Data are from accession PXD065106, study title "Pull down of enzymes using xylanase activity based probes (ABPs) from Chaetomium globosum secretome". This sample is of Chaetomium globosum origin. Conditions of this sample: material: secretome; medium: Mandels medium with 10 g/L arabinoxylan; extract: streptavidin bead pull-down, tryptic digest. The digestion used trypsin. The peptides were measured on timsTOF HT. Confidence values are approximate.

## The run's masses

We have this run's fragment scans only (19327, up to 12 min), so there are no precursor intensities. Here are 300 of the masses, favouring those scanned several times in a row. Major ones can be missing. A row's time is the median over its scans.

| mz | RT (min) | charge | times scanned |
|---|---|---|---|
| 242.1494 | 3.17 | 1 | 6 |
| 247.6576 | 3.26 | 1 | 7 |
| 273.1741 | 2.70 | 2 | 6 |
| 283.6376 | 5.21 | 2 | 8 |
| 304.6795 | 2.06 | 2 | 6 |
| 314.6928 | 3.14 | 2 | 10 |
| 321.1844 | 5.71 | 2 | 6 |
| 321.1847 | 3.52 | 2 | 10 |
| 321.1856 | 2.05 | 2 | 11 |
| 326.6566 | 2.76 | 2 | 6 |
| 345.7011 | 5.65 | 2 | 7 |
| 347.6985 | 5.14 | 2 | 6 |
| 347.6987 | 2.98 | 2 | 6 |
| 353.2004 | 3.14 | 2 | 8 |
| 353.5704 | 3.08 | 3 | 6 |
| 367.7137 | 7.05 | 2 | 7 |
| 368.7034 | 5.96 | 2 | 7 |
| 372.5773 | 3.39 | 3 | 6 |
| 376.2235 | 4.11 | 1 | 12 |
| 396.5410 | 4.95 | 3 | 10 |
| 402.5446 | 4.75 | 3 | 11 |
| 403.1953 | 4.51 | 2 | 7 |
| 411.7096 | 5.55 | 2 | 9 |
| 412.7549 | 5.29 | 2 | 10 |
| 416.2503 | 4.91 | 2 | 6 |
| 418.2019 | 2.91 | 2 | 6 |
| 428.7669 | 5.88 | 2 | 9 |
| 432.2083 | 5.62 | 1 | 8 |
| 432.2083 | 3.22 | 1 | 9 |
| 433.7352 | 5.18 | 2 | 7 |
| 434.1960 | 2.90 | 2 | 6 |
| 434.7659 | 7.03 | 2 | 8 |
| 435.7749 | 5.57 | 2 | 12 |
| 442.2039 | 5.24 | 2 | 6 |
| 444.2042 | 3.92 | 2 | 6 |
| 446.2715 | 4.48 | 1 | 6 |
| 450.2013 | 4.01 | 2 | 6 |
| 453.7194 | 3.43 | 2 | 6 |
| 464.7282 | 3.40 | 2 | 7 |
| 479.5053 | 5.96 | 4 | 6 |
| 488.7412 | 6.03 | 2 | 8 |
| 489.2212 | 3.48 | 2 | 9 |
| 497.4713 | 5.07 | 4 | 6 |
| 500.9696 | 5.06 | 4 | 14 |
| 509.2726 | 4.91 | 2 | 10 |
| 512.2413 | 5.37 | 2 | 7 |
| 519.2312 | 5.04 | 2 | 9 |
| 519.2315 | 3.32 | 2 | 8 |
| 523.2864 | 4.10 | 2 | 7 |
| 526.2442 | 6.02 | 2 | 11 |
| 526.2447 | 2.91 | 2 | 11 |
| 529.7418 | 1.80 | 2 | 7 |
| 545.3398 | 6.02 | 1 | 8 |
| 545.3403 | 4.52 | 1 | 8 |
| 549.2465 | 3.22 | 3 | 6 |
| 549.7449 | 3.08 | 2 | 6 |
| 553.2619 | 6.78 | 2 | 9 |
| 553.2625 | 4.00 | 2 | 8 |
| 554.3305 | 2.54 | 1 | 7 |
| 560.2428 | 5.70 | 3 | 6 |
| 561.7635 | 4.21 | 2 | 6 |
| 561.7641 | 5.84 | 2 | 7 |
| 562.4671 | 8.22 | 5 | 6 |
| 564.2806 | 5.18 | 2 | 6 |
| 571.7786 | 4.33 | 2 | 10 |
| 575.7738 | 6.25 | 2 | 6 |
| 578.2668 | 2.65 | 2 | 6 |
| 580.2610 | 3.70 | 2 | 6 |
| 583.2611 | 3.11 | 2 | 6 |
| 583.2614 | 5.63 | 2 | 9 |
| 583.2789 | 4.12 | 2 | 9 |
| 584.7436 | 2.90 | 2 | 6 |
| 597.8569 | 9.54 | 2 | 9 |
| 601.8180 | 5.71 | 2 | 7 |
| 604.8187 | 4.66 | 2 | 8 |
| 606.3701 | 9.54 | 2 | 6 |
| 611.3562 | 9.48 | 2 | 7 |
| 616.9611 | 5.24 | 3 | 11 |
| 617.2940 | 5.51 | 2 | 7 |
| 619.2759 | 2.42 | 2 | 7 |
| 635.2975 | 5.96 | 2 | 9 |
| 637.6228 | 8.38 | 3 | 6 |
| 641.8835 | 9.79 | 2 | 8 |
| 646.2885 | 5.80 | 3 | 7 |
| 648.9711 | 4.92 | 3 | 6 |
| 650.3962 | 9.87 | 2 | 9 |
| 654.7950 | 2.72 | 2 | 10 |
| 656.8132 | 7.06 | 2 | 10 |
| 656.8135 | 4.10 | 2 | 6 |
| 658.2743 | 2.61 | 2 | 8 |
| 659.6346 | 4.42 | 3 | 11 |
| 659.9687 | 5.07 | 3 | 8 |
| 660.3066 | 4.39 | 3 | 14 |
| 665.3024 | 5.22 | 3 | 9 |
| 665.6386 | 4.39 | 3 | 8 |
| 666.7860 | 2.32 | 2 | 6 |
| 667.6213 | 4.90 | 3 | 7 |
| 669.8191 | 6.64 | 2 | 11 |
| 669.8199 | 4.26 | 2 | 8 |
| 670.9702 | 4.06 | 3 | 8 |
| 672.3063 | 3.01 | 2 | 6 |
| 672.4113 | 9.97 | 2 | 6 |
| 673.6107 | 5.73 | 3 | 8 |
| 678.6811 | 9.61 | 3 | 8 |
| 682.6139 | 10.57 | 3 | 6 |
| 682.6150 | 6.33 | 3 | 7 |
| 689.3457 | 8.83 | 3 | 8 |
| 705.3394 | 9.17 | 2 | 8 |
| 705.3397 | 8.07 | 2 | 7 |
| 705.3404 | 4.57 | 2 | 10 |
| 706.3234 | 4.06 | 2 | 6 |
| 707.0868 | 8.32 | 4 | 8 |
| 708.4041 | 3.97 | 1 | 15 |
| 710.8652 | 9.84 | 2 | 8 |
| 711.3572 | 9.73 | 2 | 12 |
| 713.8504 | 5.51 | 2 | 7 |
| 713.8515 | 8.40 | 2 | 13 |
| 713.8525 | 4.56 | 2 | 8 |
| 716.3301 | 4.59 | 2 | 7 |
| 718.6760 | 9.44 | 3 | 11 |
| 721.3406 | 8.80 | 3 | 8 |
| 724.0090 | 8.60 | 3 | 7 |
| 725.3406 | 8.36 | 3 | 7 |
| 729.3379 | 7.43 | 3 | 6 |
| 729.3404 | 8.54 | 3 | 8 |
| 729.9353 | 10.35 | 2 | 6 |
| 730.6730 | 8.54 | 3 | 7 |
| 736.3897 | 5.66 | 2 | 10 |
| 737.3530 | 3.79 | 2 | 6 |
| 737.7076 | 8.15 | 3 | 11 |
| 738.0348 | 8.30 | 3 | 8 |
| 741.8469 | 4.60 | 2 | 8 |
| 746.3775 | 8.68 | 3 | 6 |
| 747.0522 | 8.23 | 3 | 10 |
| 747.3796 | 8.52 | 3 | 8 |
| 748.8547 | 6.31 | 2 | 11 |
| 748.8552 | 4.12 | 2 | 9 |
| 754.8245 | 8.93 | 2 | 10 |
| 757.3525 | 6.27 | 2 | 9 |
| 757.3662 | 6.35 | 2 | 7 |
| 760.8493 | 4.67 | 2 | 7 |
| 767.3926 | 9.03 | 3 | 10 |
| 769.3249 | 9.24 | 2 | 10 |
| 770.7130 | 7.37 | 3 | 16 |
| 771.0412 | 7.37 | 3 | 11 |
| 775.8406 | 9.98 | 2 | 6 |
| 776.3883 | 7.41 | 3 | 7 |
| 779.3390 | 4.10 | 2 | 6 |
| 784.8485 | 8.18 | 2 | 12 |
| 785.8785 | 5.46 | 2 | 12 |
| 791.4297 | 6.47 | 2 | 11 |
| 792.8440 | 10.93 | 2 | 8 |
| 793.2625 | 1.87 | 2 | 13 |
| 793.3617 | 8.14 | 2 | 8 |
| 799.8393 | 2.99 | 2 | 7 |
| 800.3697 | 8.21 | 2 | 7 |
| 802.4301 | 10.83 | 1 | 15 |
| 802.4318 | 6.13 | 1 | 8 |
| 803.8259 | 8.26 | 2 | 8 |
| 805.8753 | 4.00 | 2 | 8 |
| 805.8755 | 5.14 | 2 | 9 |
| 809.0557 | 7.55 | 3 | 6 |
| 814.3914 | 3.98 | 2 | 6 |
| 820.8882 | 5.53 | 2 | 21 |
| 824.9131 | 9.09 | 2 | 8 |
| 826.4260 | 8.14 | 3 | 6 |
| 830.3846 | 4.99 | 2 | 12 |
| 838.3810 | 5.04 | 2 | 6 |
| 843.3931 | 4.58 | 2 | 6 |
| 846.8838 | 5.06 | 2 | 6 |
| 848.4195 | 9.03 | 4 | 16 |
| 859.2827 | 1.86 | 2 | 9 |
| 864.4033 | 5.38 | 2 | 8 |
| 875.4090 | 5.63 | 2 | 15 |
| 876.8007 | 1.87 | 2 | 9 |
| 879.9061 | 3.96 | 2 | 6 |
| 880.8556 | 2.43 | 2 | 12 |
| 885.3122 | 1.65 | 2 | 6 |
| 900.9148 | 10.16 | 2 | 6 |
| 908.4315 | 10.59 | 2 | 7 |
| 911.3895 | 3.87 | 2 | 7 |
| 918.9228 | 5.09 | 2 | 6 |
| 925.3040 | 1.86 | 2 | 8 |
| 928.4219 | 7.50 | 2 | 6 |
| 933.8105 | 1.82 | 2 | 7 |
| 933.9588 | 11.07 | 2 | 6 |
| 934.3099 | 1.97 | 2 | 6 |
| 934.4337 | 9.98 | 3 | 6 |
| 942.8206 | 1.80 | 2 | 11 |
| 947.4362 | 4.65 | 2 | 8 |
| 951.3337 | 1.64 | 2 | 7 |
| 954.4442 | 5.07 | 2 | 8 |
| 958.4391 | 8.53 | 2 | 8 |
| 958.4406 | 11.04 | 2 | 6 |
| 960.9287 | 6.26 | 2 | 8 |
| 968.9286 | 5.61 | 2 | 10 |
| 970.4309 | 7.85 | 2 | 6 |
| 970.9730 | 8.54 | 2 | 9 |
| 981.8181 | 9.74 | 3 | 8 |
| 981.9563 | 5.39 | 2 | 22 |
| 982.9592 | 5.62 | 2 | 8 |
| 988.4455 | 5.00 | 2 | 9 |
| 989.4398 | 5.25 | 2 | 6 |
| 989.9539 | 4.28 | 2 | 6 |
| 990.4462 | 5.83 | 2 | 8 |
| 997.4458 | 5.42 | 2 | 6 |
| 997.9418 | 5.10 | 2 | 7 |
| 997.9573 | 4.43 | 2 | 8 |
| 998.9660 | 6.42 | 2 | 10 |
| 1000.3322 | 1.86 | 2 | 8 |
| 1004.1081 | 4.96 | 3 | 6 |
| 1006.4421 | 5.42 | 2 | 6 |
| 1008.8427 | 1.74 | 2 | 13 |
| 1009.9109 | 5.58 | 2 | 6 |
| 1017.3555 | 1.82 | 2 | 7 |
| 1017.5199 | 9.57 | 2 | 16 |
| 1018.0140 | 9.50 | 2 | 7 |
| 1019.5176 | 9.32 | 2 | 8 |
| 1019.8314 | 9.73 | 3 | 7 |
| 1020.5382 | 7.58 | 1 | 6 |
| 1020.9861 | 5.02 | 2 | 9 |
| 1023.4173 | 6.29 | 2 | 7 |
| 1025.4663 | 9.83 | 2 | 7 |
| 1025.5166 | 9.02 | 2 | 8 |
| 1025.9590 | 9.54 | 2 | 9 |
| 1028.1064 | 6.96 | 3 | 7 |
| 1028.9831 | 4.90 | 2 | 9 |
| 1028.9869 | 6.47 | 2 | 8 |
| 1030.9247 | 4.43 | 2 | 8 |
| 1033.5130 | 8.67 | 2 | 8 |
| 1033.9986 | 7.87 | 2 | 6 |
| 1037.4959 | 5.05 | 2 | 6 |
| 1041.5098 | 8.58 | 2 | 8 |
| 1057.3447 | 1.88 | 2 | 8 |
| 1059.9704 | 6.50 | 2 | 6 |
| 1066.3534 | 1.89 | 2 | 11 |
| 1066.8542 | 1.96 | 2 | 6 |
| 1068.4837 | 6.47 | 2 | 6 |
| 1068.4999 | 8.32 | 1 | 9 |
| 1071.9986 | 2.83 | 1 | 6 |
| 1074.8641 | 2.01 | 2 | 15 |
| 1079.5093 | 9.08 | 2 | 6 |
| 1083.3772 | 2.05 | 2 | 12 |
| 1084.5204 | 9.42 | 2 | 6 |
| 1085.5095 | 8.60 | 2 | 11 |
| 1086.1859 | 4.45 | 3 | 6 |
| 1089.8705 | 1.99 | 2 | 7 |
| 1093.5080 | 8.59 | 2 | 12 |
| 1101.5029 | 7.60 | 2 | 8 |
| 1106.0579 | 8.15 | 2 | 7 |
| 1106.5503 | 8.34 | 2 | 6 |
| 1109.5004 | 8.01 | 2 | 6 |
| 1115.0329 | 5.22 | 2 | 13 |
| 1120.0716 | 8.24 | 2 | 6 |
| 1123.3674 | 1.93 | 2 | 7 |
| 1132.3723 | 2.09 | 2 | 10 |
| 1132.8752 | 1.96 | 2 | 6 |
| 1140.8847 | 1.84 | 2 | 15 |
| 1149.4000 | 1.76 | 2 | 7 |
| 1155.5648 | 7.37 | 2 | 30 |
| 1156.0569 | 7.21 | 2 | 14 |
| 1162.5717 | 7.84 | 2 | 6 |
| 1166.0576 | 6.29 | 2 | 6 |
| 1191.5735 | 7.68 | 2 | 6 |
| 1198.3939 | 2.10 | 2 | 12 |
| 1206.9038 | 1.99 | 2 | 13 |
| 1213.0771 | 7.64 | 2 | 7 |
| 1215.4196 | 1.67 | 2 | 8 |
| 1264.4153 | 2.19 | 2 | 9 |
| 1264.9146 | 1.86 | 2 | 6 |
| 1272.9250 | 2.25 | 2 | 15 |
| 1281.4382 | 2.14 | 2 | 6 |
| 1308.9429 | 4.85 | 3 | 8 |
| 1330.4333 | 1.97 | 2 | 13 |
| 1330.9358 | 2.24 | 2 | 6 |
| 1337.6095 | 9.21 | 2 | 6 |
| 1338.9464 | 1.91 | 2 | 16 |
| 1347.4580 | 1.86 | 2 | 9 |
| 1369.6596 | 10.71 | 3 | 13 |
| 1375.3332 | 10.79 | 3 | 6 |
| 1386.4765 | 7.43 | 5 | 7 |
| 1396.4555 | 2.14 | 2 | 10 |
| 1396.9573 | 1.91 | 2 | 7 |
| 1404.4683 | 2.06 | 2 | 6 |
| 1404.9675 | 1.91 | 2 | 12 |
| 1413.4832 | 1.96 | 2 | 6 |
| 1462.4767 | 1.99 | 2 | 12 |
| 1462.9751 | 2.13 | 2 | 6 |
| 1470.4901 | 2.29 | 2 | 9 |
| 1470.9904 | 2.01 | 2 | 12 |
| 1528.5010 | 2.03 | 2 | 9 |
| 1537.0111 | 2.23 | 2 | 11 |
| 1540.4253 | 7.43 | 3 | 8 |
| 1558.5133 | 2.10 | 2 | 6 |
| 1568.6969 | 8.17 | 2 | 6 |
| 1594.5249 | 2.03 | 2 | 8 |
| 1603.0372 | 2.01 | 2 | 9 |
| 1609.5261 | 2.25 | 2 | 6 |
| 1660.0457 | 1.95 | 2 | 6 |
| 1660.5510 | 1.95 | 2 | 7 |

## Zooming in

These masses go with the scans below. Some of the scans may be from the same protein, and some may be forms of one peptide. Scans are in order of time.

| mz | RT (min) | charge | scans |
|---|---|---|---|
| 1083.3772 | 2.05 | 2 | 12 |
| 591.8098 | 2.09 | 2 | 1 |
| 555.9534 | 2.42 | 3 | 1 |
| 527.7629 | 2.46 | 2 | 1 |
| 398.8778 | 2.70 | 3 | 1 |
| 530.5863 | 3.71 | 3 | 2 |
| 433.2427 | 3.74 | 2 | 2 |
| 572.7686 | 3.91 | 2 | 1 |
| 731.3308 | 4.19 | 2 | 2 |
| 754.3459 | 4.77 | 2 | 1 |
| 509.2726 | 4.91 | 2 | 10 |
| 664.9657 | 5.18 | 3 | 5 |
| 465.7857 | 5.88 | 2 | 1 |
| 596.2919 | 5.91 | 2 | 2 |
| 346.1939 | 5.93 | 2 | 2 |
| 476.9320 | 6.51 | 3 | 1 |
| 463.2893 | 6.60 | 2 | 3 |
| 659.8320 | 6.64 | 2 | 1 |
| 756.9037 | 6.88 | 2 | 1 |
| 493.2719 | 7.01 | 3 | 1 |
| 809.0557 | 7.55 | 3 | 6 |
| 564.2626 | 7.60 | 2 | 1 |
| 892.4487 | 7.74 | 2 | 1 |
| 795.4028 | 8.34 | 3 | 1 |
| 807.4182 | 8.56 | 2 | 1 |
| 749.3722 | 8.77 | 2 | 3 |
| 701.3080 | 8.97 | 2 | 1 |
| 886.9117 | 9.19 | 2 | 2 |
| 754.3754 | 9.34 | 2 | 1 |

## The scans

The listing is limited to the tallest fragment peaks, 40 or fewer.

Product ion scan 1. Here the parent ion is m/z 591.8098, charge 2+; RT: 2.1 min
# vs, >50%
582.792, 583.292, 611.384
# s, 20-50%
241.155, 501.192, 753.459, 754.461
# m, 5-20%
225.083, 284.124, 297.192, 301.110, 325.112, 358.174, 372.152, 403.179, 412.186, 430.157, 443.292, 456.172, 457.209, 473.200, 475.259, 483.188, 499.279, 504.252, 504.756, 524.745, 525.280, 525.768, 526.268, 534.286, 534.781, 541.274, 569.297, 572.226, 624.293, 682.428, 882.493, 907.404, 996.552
Interpreted peaks: int(PAK) 297.19, b4 301.11, b5 430.16, y4 443.29, a6 473.20, b6-18 483.19, b6 501.19, y12-18^2 525.28, y12^2 534.29, b7 572.23, precursor-18^2 582.79, precursor-17^2 583.29, y6 611.38, y7 682.43, y8 753.46, y9 882.49, y11 996.55
Top hit: DAGGEAAPAPAKK [near certain]

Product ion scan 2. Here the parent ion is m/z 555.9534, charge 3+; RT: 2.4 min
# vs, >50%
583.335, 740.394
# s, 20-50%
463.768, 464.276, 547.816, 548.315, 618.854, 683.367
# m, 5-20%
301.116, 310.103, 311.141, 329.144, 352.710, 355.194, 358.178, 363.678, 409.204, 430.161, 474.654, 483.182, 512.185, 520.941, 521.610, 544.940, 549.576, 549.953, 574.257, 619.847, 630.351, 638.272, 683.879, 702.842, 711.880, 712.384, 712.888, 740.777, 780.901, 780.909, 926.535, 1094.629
Relative to scan 1, the neutral mass is about 483.23 Da heavier. Recurring here: that scan's b4 and b5. Shifted by that mass: scan 1's y4 to 926.54 (y8 here), y6 to 1094.63 (y10 here).
Interpreted peaks: b4 301.12, y3-18 355.19, b5 430.16, y8^2 463.77, b6-18 483.18, y10^2 547.82, y10^2+i 548.32, precursor-18^3 549.95, y11^2 583.34, y12^2 618.85, y5 630.35, y13^2 683.37, b15-18^2 702.84, y14^2 711.88, y14^2+i 712.38, y14^2+2i 712.89, y15^2 740.39, y8 926.54, y10 1094.63
Top hit: DAGGEAAPAPAKKEEPK [near certain]

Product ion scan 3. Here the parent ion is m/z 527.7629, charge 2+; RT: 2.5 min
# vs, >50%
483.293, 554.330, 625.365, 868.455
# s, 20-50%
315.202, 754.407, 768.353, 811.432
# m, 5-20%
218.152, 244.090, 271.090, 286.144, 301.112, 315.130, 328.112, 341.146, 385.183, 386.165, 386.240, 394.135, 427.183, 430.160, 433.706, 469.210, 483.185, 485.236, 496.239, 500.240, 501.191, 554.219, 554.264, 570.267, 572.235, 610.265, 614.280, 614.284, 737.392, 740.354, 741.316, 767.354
Against scan 1, the neutral mass is about 128.09 Da lighter. The peaks in common include that scan's b4, b5, b6 and b7. Moved by the same mass: scan 1's y4 to 315.20 (y3 here), y6 to 483.29 (y5 here), y7 to 554.33 (y6 here), y8 to 625.37 (y7 here), y9 to 754.41 (y8 here).
Interpreted peaks: y2 218.15, b3 244.09, b4 301.11, int(AGGE) 315.13, y3 315.20, y4 386.24, b5 430.16, b6-18 483.19, y5 483.29, b6 501.19, b7-18 554.22, y6 554.33, b7 572.24, y7 625.37, y8-17 737.39, y8 754.41, y9 811.43, y10 868.46
Top hit: DAGGEAAPAPAK [near certain]

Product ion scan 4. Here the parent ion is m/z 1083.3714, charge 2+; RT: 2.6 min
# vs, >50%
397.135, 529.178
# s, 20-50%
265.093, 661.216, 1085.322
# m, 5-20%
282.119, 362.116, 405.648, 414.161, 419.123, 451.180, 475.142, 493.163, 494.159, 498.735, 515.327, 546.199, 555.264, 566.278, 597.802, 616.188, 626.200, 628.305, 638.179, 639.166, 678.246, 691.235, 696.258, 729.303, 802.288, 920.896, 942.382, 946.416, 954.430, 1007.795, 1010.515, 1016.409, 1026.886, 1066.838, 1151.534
Interpreted peaks: none
Top hit: unassigned

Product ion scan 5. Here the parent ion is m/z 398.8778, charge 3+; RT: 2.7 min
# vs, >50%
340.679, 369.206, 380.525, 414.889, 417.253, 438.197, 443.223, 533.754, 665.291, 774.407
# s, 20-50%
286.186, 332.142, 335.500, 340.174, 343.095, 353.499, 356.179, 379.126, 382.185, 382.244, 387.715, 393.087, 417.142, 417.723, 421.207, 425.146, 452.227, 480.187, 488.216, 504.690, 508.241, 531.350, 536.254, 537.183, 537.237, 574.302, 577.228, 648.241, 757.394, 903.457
Interpreted peaks: none
Top hit: no confident match

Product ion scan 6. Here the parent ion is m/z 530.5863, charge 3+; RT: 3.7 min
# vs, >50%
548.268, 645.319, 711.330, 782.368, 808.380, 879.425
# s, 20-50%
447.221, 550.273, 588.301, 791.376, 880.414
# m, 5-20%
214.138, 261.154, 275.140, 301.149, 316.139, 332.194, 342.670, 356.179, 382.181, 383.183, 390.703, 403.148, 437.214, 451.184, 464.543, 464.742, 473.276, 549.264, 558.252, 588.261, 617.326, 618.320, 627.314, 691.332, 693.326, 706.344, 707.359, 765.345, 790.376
Interpreted peaks: y2 261.15, y3 332.19, y4 447.22, int(AYTD) 451.18, b5 473.28, y5 548.27, b6 588.30, a7 617.33, b7-18 627.31, b7 645.32, y6-18 693.33, y6 711.33, y7-17 765.35, y7 782.37, b8-18 790.38, b8 808.38, b9 879.43
Top hit: KTGSVDGYAYTDANK [near certain]

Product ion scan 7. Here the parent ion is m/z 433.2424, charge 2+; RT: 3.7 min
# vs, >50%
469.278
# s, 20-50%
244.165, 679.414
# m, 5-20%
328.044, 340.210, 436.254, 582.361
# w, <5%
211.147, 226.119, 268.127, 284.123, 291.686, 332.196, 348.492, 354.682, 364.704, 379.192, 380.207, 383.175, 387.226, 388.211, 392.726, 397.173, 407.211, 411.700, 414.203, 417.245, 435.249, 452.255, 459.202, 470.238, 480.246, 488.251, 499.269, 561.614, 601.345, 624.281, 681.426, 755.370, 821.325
Interpreted peaks: int(PQ) 226.12, y2 244.17, b3 284.12, y5^2 291.69, y6^2 340.21, b4-18 379.19, int(PIPQ) 436.25, y4-17 452.26, y4 469.28, y5 582.36, y6 679.41
Top hit: GEPIPQPK [very likely]

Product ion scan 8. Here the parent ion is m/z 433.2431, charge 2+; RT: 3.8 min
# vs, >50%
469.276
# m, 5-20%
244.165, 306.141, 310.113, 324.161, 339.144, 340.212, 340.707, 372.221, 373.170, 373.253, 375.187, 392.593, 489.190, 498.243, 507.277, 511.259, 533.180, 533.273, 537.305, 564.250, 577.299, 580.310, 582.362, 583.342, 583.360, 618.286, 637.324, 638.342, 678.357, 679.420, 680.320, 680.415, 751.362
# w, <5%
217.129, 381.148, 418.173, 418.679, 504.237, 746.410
Same precursor as scan 7 and at about the same time. Shared peaks include that scan's y2, y4, y5, y6 and y6^2.
Interpreted peaks: y2 244.17, y6^2 340.21, y3 372.22, y4 469.28, y5 582.36, y6 679.42
Top hit: GEPIPQPK [near certain]

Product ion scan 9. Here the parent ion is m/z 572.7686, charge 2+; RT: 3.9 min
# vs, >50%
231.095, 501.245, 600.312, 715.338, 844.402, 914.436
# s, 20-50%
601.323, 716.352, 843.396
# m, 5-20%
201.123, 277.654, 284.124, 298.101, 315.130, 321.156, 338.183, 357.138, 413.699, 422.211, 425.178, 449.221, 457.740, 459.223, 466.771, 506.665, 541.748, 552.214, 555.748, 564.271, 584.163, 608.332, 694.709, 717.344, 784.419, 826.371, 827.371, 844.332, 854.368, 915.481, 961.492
Interpreted peaks: b2 231.10, b3-18 284.12, int(AQD) 315.13, y2-17 321.16, y2 338.18, y3 501.25, y4 600.31, y5 715.34, y6-17 826.37, y6 843.40, y7 914.44
Top hit: TEAQDVYYR [near certain]

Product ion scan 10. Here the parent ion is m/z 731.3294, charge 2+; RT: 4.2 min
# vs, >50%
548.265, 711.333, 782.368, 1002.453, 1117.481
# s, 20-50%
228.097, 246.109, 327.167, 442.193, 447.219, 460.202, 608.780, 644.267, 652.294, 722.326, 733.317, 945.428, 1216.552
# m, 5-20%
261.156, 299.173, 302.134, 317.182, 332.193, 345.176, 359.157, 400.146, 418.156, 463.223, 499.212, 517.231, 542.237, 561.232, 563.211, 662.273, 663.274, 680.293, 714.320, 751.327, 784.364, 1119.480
Relative to scan 6, the neutral mass is about 128.09 Da lighter. Recurring here: scan 6's y2, y3, y4, y5, y6 and y7. Moved by the same mass: scan 6's b5 to 345.18 (b4 here), b6 to 460.20 (b5 here), b7 to 517.23 (b6 here), b8 to 680.29 (b7 here), b9 to 751.33 (b8 here).
Interpreted peaks: b3-18 228.10, b3 246.11, y2 261.16, int(SVD) 302.13, a4 317.18, b4-18 327.17, y3 332.19, b4 345.18, int(GSVD) 359.16, b5-18 442.19, y4 447.22, b5 460.20, b6-18 499.21, b6 517.23, y5 548.27, y11^2 608.78, y12^2 652.29, b7-18 662.27, b7 680.29, y6 711.33, precursor-18^2 722.33, b8-18 733.32, b8 751.33, y7 782.37, y8 945.43, y9 1002.45, y10 1117.48, y11 1216.55
Top hit: TGSVDGYAYTDANK [near certain]

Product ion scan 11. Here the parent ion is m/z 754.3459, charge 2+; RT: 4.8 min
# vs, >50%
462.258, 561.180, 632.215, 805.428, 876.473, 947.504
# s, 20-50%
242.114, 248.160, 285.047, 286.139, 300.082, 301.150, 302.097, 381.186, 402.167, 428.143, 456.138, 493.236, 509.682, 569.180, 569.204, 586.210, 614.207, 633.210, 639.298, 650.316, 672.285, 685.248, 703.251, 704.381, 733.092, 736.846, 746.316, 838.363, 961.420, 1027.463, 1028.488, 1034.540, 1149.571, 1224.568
Interpreted peaks: y2 248.16, int(DAD) 302.10, b5-18 456.14, y4 462.26, b6 561.18, b7-18 614.21, b7 632.22, b8-18 685.25, b8 703.25, y6 704.38, y7 805.43, y8 876.47, y9 947.50, y10 1034.54, y11 1149.57
Top hit: GDADDSAATEIDVTK [near certain]

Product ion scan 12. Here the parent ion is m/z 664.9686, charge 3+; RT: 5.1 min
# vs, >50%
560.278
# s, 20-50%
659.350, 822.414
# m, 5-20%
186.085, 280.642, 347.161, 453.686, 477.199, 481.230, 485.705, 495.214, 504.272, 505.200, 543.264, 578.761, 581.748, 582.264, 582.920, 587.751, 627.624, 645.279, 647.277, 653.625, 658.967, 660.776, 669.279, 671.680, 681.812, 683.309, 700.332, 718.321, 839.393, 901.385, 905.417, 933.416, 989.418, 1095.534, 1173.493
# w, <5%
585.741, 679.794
Interpreted peaks: b2 186.09, y6^2 280.64, y6 560.28, b6 582.26, y12-17^2 647.28, precursor-18^3 658.97, b7 683.31, b18-17^2 901.39
Top hit: NAHSATTWSGQYEGGAEAR [long shot]

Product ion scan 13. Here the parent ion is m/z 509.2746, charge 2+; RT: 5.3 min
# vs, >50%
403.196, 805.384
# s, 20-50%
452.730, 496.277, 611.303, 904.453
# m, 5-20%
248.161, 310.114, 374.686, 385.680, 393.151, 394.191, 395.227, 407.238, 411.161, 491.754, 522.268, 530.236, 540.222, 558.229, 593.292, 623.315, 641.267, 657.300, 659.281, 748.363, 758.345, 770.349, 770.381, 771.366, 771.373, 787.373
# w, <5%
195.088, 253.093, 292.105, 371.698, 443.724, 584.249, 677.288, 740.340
Interpreted peaks: none
Top hit: no peptide assigned

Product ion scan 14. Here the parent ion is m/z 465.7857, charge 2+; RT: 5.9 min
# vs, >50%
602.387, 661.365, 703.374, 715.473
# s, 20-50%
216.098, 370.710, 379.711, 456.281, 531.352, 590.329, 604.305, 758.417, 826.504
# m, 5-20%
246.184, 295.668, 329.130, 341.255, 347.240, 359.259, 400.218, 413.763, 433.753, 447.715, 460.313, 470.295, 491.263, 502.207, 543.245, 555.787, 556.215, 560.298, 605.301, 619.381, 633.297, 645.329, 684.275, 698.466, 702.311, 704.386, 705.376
Interpreted peaks: b2 216.10, y2 246.18, b4 400.22, y4 460.31, y5 531.35, y6 602.39, y7 715.47, y8-17 826.50
Top hit: SQLAALTVK [near certain]

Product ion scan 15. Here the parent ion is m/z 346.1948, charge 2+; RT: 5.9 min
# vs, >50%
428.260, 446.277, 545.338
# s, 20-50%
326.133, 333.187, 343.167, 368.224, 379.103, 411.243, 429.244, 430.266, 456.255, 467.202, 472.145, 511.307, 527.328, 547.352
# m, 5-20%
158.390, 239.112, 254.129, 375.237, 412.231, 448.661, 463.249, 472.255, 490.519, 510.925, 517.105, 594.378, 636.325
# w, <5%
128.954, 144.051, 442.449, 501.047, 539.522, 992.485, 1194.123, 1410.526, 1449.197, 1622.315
Interpreted peaks: none
Top hit: not identified

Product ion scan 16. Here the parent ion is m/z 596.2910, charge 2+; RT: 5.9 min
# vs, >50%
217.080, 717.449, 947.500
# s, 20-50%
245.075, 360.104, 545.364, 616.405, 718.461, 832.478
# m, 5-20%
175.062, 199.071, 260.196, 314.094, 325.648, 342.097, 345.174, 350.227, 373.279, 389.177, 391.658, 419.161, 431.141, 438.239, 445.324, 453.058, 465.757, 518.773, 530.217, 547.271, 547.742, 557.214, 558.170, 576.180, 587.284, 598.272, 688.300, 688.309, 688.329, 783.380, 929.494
Interpreted peaks: a2 217.08, b2 245.08, y2 260.20, b3-18 342.10, int(TATA) 345.17, y7-18^2 350.23, b3 360.10, y3 373.28, y5 545.36, b5-18 558.17, b5 576.18, precursor-18^2 587.28, y6 616.41, y7 717.45, y8 832.48, y9-18 929.49, y9 947.50
Top hit: DEDDTATAILK [near certain]

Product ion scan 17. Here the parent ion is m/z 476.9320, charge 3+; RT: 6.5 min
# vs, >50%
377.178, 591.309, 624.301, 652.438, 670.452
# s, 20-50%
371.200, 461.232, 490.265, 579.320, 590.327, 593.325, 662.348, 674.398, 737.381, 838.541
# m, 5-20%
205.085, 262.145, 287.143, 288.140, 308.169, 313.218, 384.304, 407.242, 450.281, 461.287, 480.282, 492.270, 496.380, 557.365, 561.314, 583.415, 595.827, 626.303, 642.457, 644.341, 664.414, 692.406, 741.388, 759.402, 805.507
Interpreted peaks: b3 308.17, b4 407.24, y4 461.23, y10^2 561.31, b6 579.32, y5 624.30, a7 664.41, b7-18 674.40, b7 692.41, y6 737.38, b8 805.51
Top hit: LGHVATLIYEQGK [near certain]

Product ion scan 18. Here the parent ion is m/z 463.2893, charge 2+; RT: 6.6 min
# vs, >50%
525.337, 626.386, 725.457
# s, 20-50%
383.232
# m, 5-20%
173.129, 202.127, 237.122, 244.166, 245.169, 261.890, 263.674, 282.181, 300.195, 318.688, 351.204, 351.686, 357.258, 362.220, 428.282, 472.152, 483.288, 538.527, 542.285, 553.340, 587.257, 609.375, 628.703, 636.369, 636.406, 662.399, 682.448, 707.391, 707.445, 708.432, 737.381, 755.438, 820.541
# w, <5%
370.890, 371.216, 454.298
Interpreted peaks: a2 173.13, y2 244.17, b3-18 282.18, b3 300.20, b4-18 383.23, y4 428.28, y5 525.34, y6 626.39, y7-18 707.45, y7-17 708.43, y7 725.46, y8-18 820.54
Top hit: SLVTPALPK [near certain]

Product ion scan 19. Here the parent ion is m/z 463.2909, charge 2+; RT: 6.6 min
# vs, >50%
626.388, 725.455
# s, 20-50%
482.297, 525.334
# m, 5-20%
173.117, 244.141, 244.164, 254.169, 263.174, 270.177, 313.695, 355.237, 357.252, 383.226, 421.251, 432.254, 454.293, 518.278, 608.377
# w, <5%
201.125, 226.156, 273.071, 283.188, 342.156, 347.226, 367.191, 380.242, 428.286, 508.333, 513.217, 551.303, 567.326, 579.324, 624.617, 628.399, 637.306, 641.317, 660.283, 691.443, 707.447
Same precursor as scan 18 and at about the same time. Recurring here: scan 18's y2, y4, y5, y6 and y7.
Interpreted peaks: b2 201.13, y2-18 226.16, y2 244.16, y5^2 263.17, y6^2 313.70, y3 357.25, b4-18 383.23, y4 428.29, precursor-18^2 454.29, y5 525.33, y6-18 608.38, y6 626.39, y7-18 707.45, y7 725.46
Top hit: SLVTPALPK [near certain]

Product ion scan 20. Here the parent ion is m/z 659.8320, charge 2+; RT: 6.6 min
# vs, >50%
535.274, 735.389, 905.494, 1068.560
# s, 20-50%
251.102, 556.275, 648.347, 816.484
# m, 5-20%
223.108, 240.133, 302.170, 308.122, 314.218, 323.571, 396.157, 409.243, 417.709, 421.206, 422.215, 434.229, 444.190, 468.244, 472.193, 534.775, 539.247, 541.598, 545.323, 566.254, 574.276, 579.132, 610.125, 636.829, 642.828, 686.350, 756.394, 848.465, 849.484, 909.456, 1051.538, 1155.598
Interpreted peaks: a2 223.11, b2 251.10, int(SIT) 302.17, int(SYG) 308.12, b3-18 396.16, int(SYGL) 421.21, y4 434.23, y10^2 534.78, y5 535.27, b5-18 566.25, y6 648.35, y7 735.39, y8 848.47, y9 905.49, y10-17 1051.54, y10 1068.56, y11 1155.60
Top hit: YSYGLSITSAEK [near certain]

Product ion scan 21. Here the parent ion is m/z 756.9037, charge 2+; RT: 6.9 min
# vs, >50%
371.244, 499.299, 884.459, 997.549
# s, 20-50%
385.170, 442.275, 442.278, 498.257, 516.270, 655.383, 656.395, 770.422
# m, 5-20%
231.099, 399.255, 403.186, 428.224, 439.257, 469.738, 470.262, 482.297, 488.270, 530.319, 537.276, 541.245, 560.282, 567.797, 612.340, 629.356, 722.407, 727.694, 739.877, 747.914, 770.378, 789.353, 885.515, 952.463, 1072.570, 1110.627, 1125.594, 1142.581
Interpreted peaks: int(TE) 231.10, y3 371.24, b4-18 385.17, b4 403.19, y4 442.28, b5-18 498.26, y5 499.30, b5 516.27, b6 629.36, y7 655.38, precursor-18^2 747.91, y8 770.42, y9 884.46, y10 997.55, y11 1110.63, b12 1142.58
Top hit: ATETLLNDGVGAPVR [near certain]

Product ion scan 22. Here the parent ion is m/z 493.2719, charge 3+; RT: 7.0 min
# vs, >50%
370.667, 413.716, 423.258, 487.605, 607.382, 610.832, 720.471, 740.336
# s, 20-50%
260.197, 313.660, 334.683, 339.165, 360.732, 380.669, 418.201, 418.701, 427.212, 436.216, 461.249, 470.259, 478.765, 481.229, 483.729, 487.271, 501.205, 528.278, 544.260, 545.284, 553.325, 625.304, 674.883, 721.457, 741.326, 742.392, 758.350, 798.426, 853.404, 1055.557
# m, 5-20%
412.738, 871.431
Interpreted peaks: y2 260.20, y6^2 360.73, b6-18^2 370.67, y3 423.26, b7-18^2 427.21, b7^2 436.22, precursor-18^3 487.27, precursor-17^3 487.61, int(DRND) 501.21, b9^2 528.28, y9^2 553.33, y5 607.38, y10^2 610.83, b5-18 625.30, y11^2 674.88, y6 720.47, b6-18 740.34, b6-17 741.33, b6 758.35, b7-18 853.40, b7 871.43, b9 1055.56
Top hit: EKDRNDLIAYLK [near certain]

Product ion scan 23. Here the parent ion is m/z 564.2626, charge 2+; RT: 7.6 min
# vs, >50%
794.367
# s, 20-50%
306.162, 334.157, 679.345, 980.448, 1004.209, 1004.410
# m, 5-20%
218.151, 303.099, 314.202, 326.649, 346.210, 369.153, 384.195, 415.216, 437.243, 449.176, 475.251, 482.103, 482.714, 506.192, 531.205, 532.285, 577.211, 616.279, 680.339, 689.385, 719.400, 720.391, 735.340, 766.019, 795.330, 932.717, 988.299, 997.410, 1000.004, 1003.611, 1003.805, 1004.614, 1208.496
Interpreted peaks: y2 218.15, a2 306.16, b2 334.16, y4 346.21, b3 449.18, y5 475.25, y7 679.35, y8 794.37, y9 980.45
Top hit: FWDGFEGAAK [near certain]

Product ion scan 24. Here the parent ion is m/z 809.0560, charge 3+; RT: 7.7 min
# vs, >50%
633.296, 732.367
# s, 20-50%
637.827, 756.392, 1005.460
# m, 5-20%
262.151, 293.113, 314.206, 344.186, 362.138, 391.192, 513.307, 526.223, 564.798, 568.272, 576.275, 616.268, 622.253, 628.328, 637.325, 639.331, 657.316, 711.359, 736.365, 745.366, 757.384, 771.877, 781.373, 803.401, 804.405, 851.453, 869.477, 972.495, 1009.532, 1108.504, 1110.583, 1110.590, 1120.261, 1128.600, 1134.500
Interpreted peaks: none
Top hit: unassigned

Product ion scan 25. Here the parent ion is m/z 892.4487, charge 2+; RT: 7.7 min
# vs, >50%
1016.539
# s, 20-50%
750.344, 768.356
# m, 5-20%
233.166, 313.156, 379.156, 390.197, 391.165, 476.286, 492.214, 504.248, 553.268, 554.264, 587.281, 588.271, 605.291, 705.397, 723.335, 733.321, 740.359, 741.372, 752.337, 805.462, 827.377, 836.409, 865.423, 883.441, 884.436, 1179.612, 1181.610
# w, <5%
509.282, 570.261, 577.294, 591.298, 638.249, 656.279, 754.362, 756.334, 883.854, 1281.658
Interpreted peaks: a2 233.17, b3 390.20, y4 476.29, int(FENT) 492.21, b4 504.25, b5-18 587.28, b5-17 588.27, y5 591.30, b5 605.29, a6 740.36, b6-18 750.34, b6 768.36, y14-17^2 827.38, b7 865.42, precursor-18^2 883.44, y9 1016.54, y10 1179.61
Top hit: LFENTYPNTLDTTVR [near certain]

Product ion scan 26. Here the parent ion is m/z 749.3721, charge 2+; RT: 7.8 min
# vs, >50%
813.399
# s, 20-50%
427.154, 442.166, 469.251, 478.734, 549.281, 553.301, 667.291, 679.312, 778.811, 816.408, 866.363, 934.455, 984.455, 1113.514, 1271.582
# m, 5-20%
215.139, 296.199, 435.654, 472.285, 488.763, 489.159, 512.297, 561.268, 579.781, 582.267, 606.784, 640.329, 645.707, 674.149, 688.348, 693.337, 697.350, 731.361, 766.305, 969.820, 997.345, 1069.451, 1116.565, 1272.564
Interpreted peaks: b3-18 296.20, b6-18 553.30, int(PYFMAG) 667.29, y7 813.40, y9 984.46, y10 1113.51, y12 1271.58
Top hit: LLSAEGNPYFMAGK [very likely]

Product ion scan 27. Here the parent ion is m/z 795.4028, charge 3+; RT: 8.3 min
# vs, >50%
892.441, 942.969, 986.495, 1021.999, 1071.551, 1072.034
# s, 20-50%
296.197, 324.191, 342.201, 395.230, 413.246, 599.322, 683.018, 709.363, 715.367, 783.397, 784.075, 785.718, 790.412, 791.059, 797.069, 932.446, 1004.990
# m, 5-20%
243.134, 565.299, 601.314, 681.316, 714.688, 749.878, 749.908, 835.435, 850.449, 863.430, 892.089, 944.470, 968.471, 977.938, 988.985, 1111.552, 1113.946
Interpreted peaks: b2 243.13, b3-18 324.19, b3 342.20, b4-18 395.23, b4 413.25, b6 601.31, b14-18^2 709.36, y14^2 749.88, y17^2 892.44, y9-17 932.45, y18^2 942.97, y19^2 986.50, y20^2 1022.00, y21^2 1071.55
Top hit: ELVASTDGLGLIHESINSNDATK [very likely]

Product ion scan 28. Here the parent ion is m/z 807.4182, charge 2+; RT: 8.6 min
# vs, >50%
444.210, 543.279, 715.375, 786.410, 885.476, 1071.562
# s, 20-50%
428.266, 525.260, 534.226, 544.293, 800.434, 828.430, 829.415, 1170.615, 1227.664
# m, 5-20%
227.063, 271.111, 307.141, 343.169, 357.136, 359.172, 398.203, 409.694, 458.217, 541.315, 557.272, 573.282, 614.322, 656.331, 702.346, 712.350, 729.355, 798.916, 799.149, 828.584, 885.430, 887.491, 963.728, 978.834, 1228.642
Interpreted peaks: y4 428.27, b5 444.21, b6-18 525.26, b6 543.28, y6 614.32, y7 715.38, b7 729.36, y8 786.41, precursor-17^2 798.92, a8 800.43, b8 828.43, y9 885.48, b11 1071.56, y11 1170.62, y12 1227.66
Top hit: ATDVGVWVATADPVGR [near certain]

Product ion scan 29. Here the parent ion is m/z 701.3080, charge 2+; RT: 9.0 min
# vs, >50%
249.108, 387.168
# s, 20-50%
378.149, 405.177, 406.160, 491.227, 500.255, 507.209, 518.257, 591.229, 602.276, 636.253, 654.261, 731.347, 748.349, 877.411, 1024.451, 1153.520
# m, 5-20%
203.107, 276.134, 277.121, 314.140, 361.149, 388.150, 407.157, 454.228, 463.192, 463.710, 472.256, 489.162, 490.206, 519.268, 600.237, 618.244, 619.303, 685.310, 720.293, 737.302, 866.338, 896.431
Interpreted peaks: y2 249.11, int(FQ) 276.13, b2 277.12, y3 378.15, b3-18 387.17, b3-17 388.15, b3 405.18, int(EFE) 406.16, b4-18 500.26, int(TEFE) 507.21, b4 518.26, b5-17 602.28, b5 619.30, y5-18 636.25, y5 654.26, b6 748.35, y7-18 866.34, b7-18 877.41, b8 1024.45, b9 1153.52
Top hit: EFQITEFEETE [near certain]

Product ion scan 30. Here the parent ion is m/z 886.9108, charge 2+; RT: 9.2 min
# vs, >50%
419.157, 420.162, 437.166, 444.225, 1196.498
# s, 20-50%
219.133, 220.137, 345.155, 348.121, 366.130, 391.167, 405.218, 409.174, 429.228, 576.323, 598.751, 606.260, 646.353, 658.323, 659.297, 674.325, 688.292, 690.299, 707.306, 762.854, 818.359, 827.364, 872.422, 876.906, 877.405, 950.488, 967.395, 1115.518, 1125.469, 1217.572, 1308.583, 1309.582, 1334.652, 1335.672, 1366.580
Interpreted peaks: none
Top hit: unknown

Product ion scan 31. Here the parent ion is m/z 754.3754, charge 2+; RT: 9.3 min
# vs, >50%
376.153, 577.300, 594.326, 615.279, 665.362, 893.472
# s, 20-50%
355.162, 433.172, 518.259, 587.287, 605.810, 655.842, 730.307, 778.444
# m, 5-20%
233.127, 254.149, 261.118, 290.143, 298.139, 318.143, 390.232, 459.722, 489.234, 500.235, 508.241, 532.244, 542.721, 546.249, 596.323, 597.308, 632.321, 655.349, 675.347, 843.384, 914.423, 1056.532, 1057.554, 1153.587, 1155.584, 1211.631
Interpreted peaks: int(VGP) 254.15, b3 298.14, int(GPY) 318.14, b4 355.16, int(PYD) 376.15, y4 390.23, int(GPYD) 433.17, int(PYDI) 489.23, y11^2 577.30, a6 587.29, y6 594.33, y12^2 605.81, b6 615.28, y13^2 655.35, y7 665.36, b7 730.31, y8 778.44, b8 843.38, y9 893.47, b9 914.42, y10 1056.53, y11 1153.59
Top hit: (pyro)-QSVGPYDIAGFTAAK [near certain]

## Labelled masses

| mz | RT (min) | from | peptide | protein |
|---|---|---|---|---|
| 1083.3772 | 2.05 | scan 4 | unassigned | - |
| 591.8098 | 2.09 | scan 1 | DAGGEAAPAPAKK | Acetyltransferase component of pyruvate dehydrogenase complex (Q2GZB4) |
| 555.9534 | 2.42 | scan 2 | DAGGEAAPAPAKKEEPK | Acetyltransferase component of pyruvate dehydrogenase complex (Q2GZB4) |
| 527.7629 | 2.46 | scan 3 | DAGGEAAPAPAK | Acetyltransferase component of pyruvate dehydrogenase complex (Q2GZB4) |
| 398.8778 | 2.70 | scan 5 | unassigned | - |
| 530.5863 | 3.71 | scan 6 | KTGSVDGYAYTDANK | Cytochrome c (Q2GVW3) |
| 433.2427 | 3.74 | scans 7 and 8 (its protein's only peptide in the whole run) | GEPIPQPK | Fatty acid hydroxylase domain-containing protein (Q2GPJ7) (rests on one peptide) |
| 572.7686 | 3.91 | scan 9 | TEAQDVYYR | FAD-binding PCMH-type domain-containing protein (Q2HBS4) |
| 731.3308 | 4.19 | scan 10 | TGSVDGYAYTDANK | Cytochrome c (Q2GVW3) |
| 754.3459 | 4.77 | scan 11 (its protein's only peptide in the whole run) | GDADDSAATEIDVTK | Large ribosomal subunit protein uL3 (Q2GPA7) (rests on one peptide) |
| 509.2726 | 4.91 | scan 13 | unassigned | - |
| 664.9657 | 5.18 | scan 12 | NAHSATTWSGQYEGGAEAR (only a guess) | - |
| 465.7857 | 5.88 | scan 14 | SQLAALTVK | GmrSD restriction endonucleases C-terminal domain-containing protein (Q2H7C9) |
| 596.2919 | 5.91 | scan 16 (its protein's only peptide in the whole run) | DEDDTATAILK | Cell division control protein 48 (Q2H9U4) (rests on one peptide) |
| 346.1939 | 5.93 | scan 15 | unassigned | - |
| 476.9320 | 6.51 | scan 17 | LGHVATLIYEQGK | FAD-binding PCMH-type domain-containing protein (Q2HBS4) |
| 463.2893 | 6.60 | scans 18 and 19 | SLVTPALPK | FAD-binding PCMH-type domain-containing protein (Q2HBS4) |
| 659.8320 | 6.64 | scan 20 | YSYGLSITSAEK | GmrSD restriction endonucleases C-terminal domain-containing protein (Q2H7C9) |
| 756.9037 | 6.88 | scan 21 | ATETLLNDGVGAPVR | Meiotically up-regulated gene 157 protein (Q2GUE5) |
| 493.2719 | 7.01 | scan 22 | EKDRNDLIAYLK | Cytochrome c (Q2GVW3) |
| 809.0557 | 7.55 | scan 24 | unassigned | - |
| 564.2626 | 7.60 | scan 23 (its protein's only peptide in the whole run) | FWDGFEGAAK | Siderophore biosynthesis enzyme (Q2GTC2) (rests on one peptide) |
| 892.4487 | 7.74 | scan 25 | LFENTYPNTLDTTVR | Meiotically up-regulated gene 157 protein (Q2GUE5) |
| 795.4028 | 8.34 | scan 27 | ELVASTDGLGLIHESINSNDATK | Meiotically up-regulated gene 157 protein (Q2GUE5) |
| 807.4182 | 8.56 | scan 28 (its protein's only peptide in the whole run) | ATDVGVWVATADPVGR | Major facilitator superfamily (MFS) profile domain-containing protein (Q2GLZ4) (rests on one peptide) |
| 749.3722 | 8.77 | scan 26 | LLSAEGNPYFMAGK | Meiotically up-regulated gene 157 protein (Q2GUE5) |
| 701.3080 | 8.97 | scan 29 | EFQITEFEETE | Uncharacterized protein (Q2H7Z4) |
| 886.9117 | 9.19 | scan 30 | unassigned | - |
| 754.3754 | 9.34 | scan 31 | (pyro)-QSVGPYDIAGFTAAK | Uncharacterized protein (Q2H7Z4) |

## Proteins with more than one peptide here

- Scans 1, 2 and 3: 3 peptides of Acetyltransferase component of pyruvate dehydrogenase complex (CHGG_05132, Q2GZB4). These scans cover residues 126-142 of its 458 residues.
- Scans 6, 10 and 22: 3 peptides of Cytochrome c (CHGG_07891, Q2GVW3). These scans cover residues 42-56 and 91-102 of its 106 residues.
- Scans 9, 17, 18 and 19: 3 peptides of FAD-binding PCMH-type domain-containing protein (CHGG_02330, Q2HBS4). These scans cover residues 136-148, 346-354 and 459-467 of its 497 residues.
- Scans 14 and 20: 2 peptides of GmrSD restriction endonucleases C-terminal domain-containing protein (CHGG_05436, Q2H7C9). These scans cover residues 35-43 and 183-194 of its 204 residues.
- Scans 21, 25, 26 and 27: 4 peptides of Meiotically up-regulated gene 157 protein (CHGG_08409, Q2GUE5). These scans cover residues 79-93, 210-224, 359-372 and 411-433 of its 466 residues.
- Scans 29 and 31: 2 peptides of Uncharacterized protein (CHGG_03660, Q2H7Z4). These scans cover residues 25-39 and 148-158 of its 158 residues.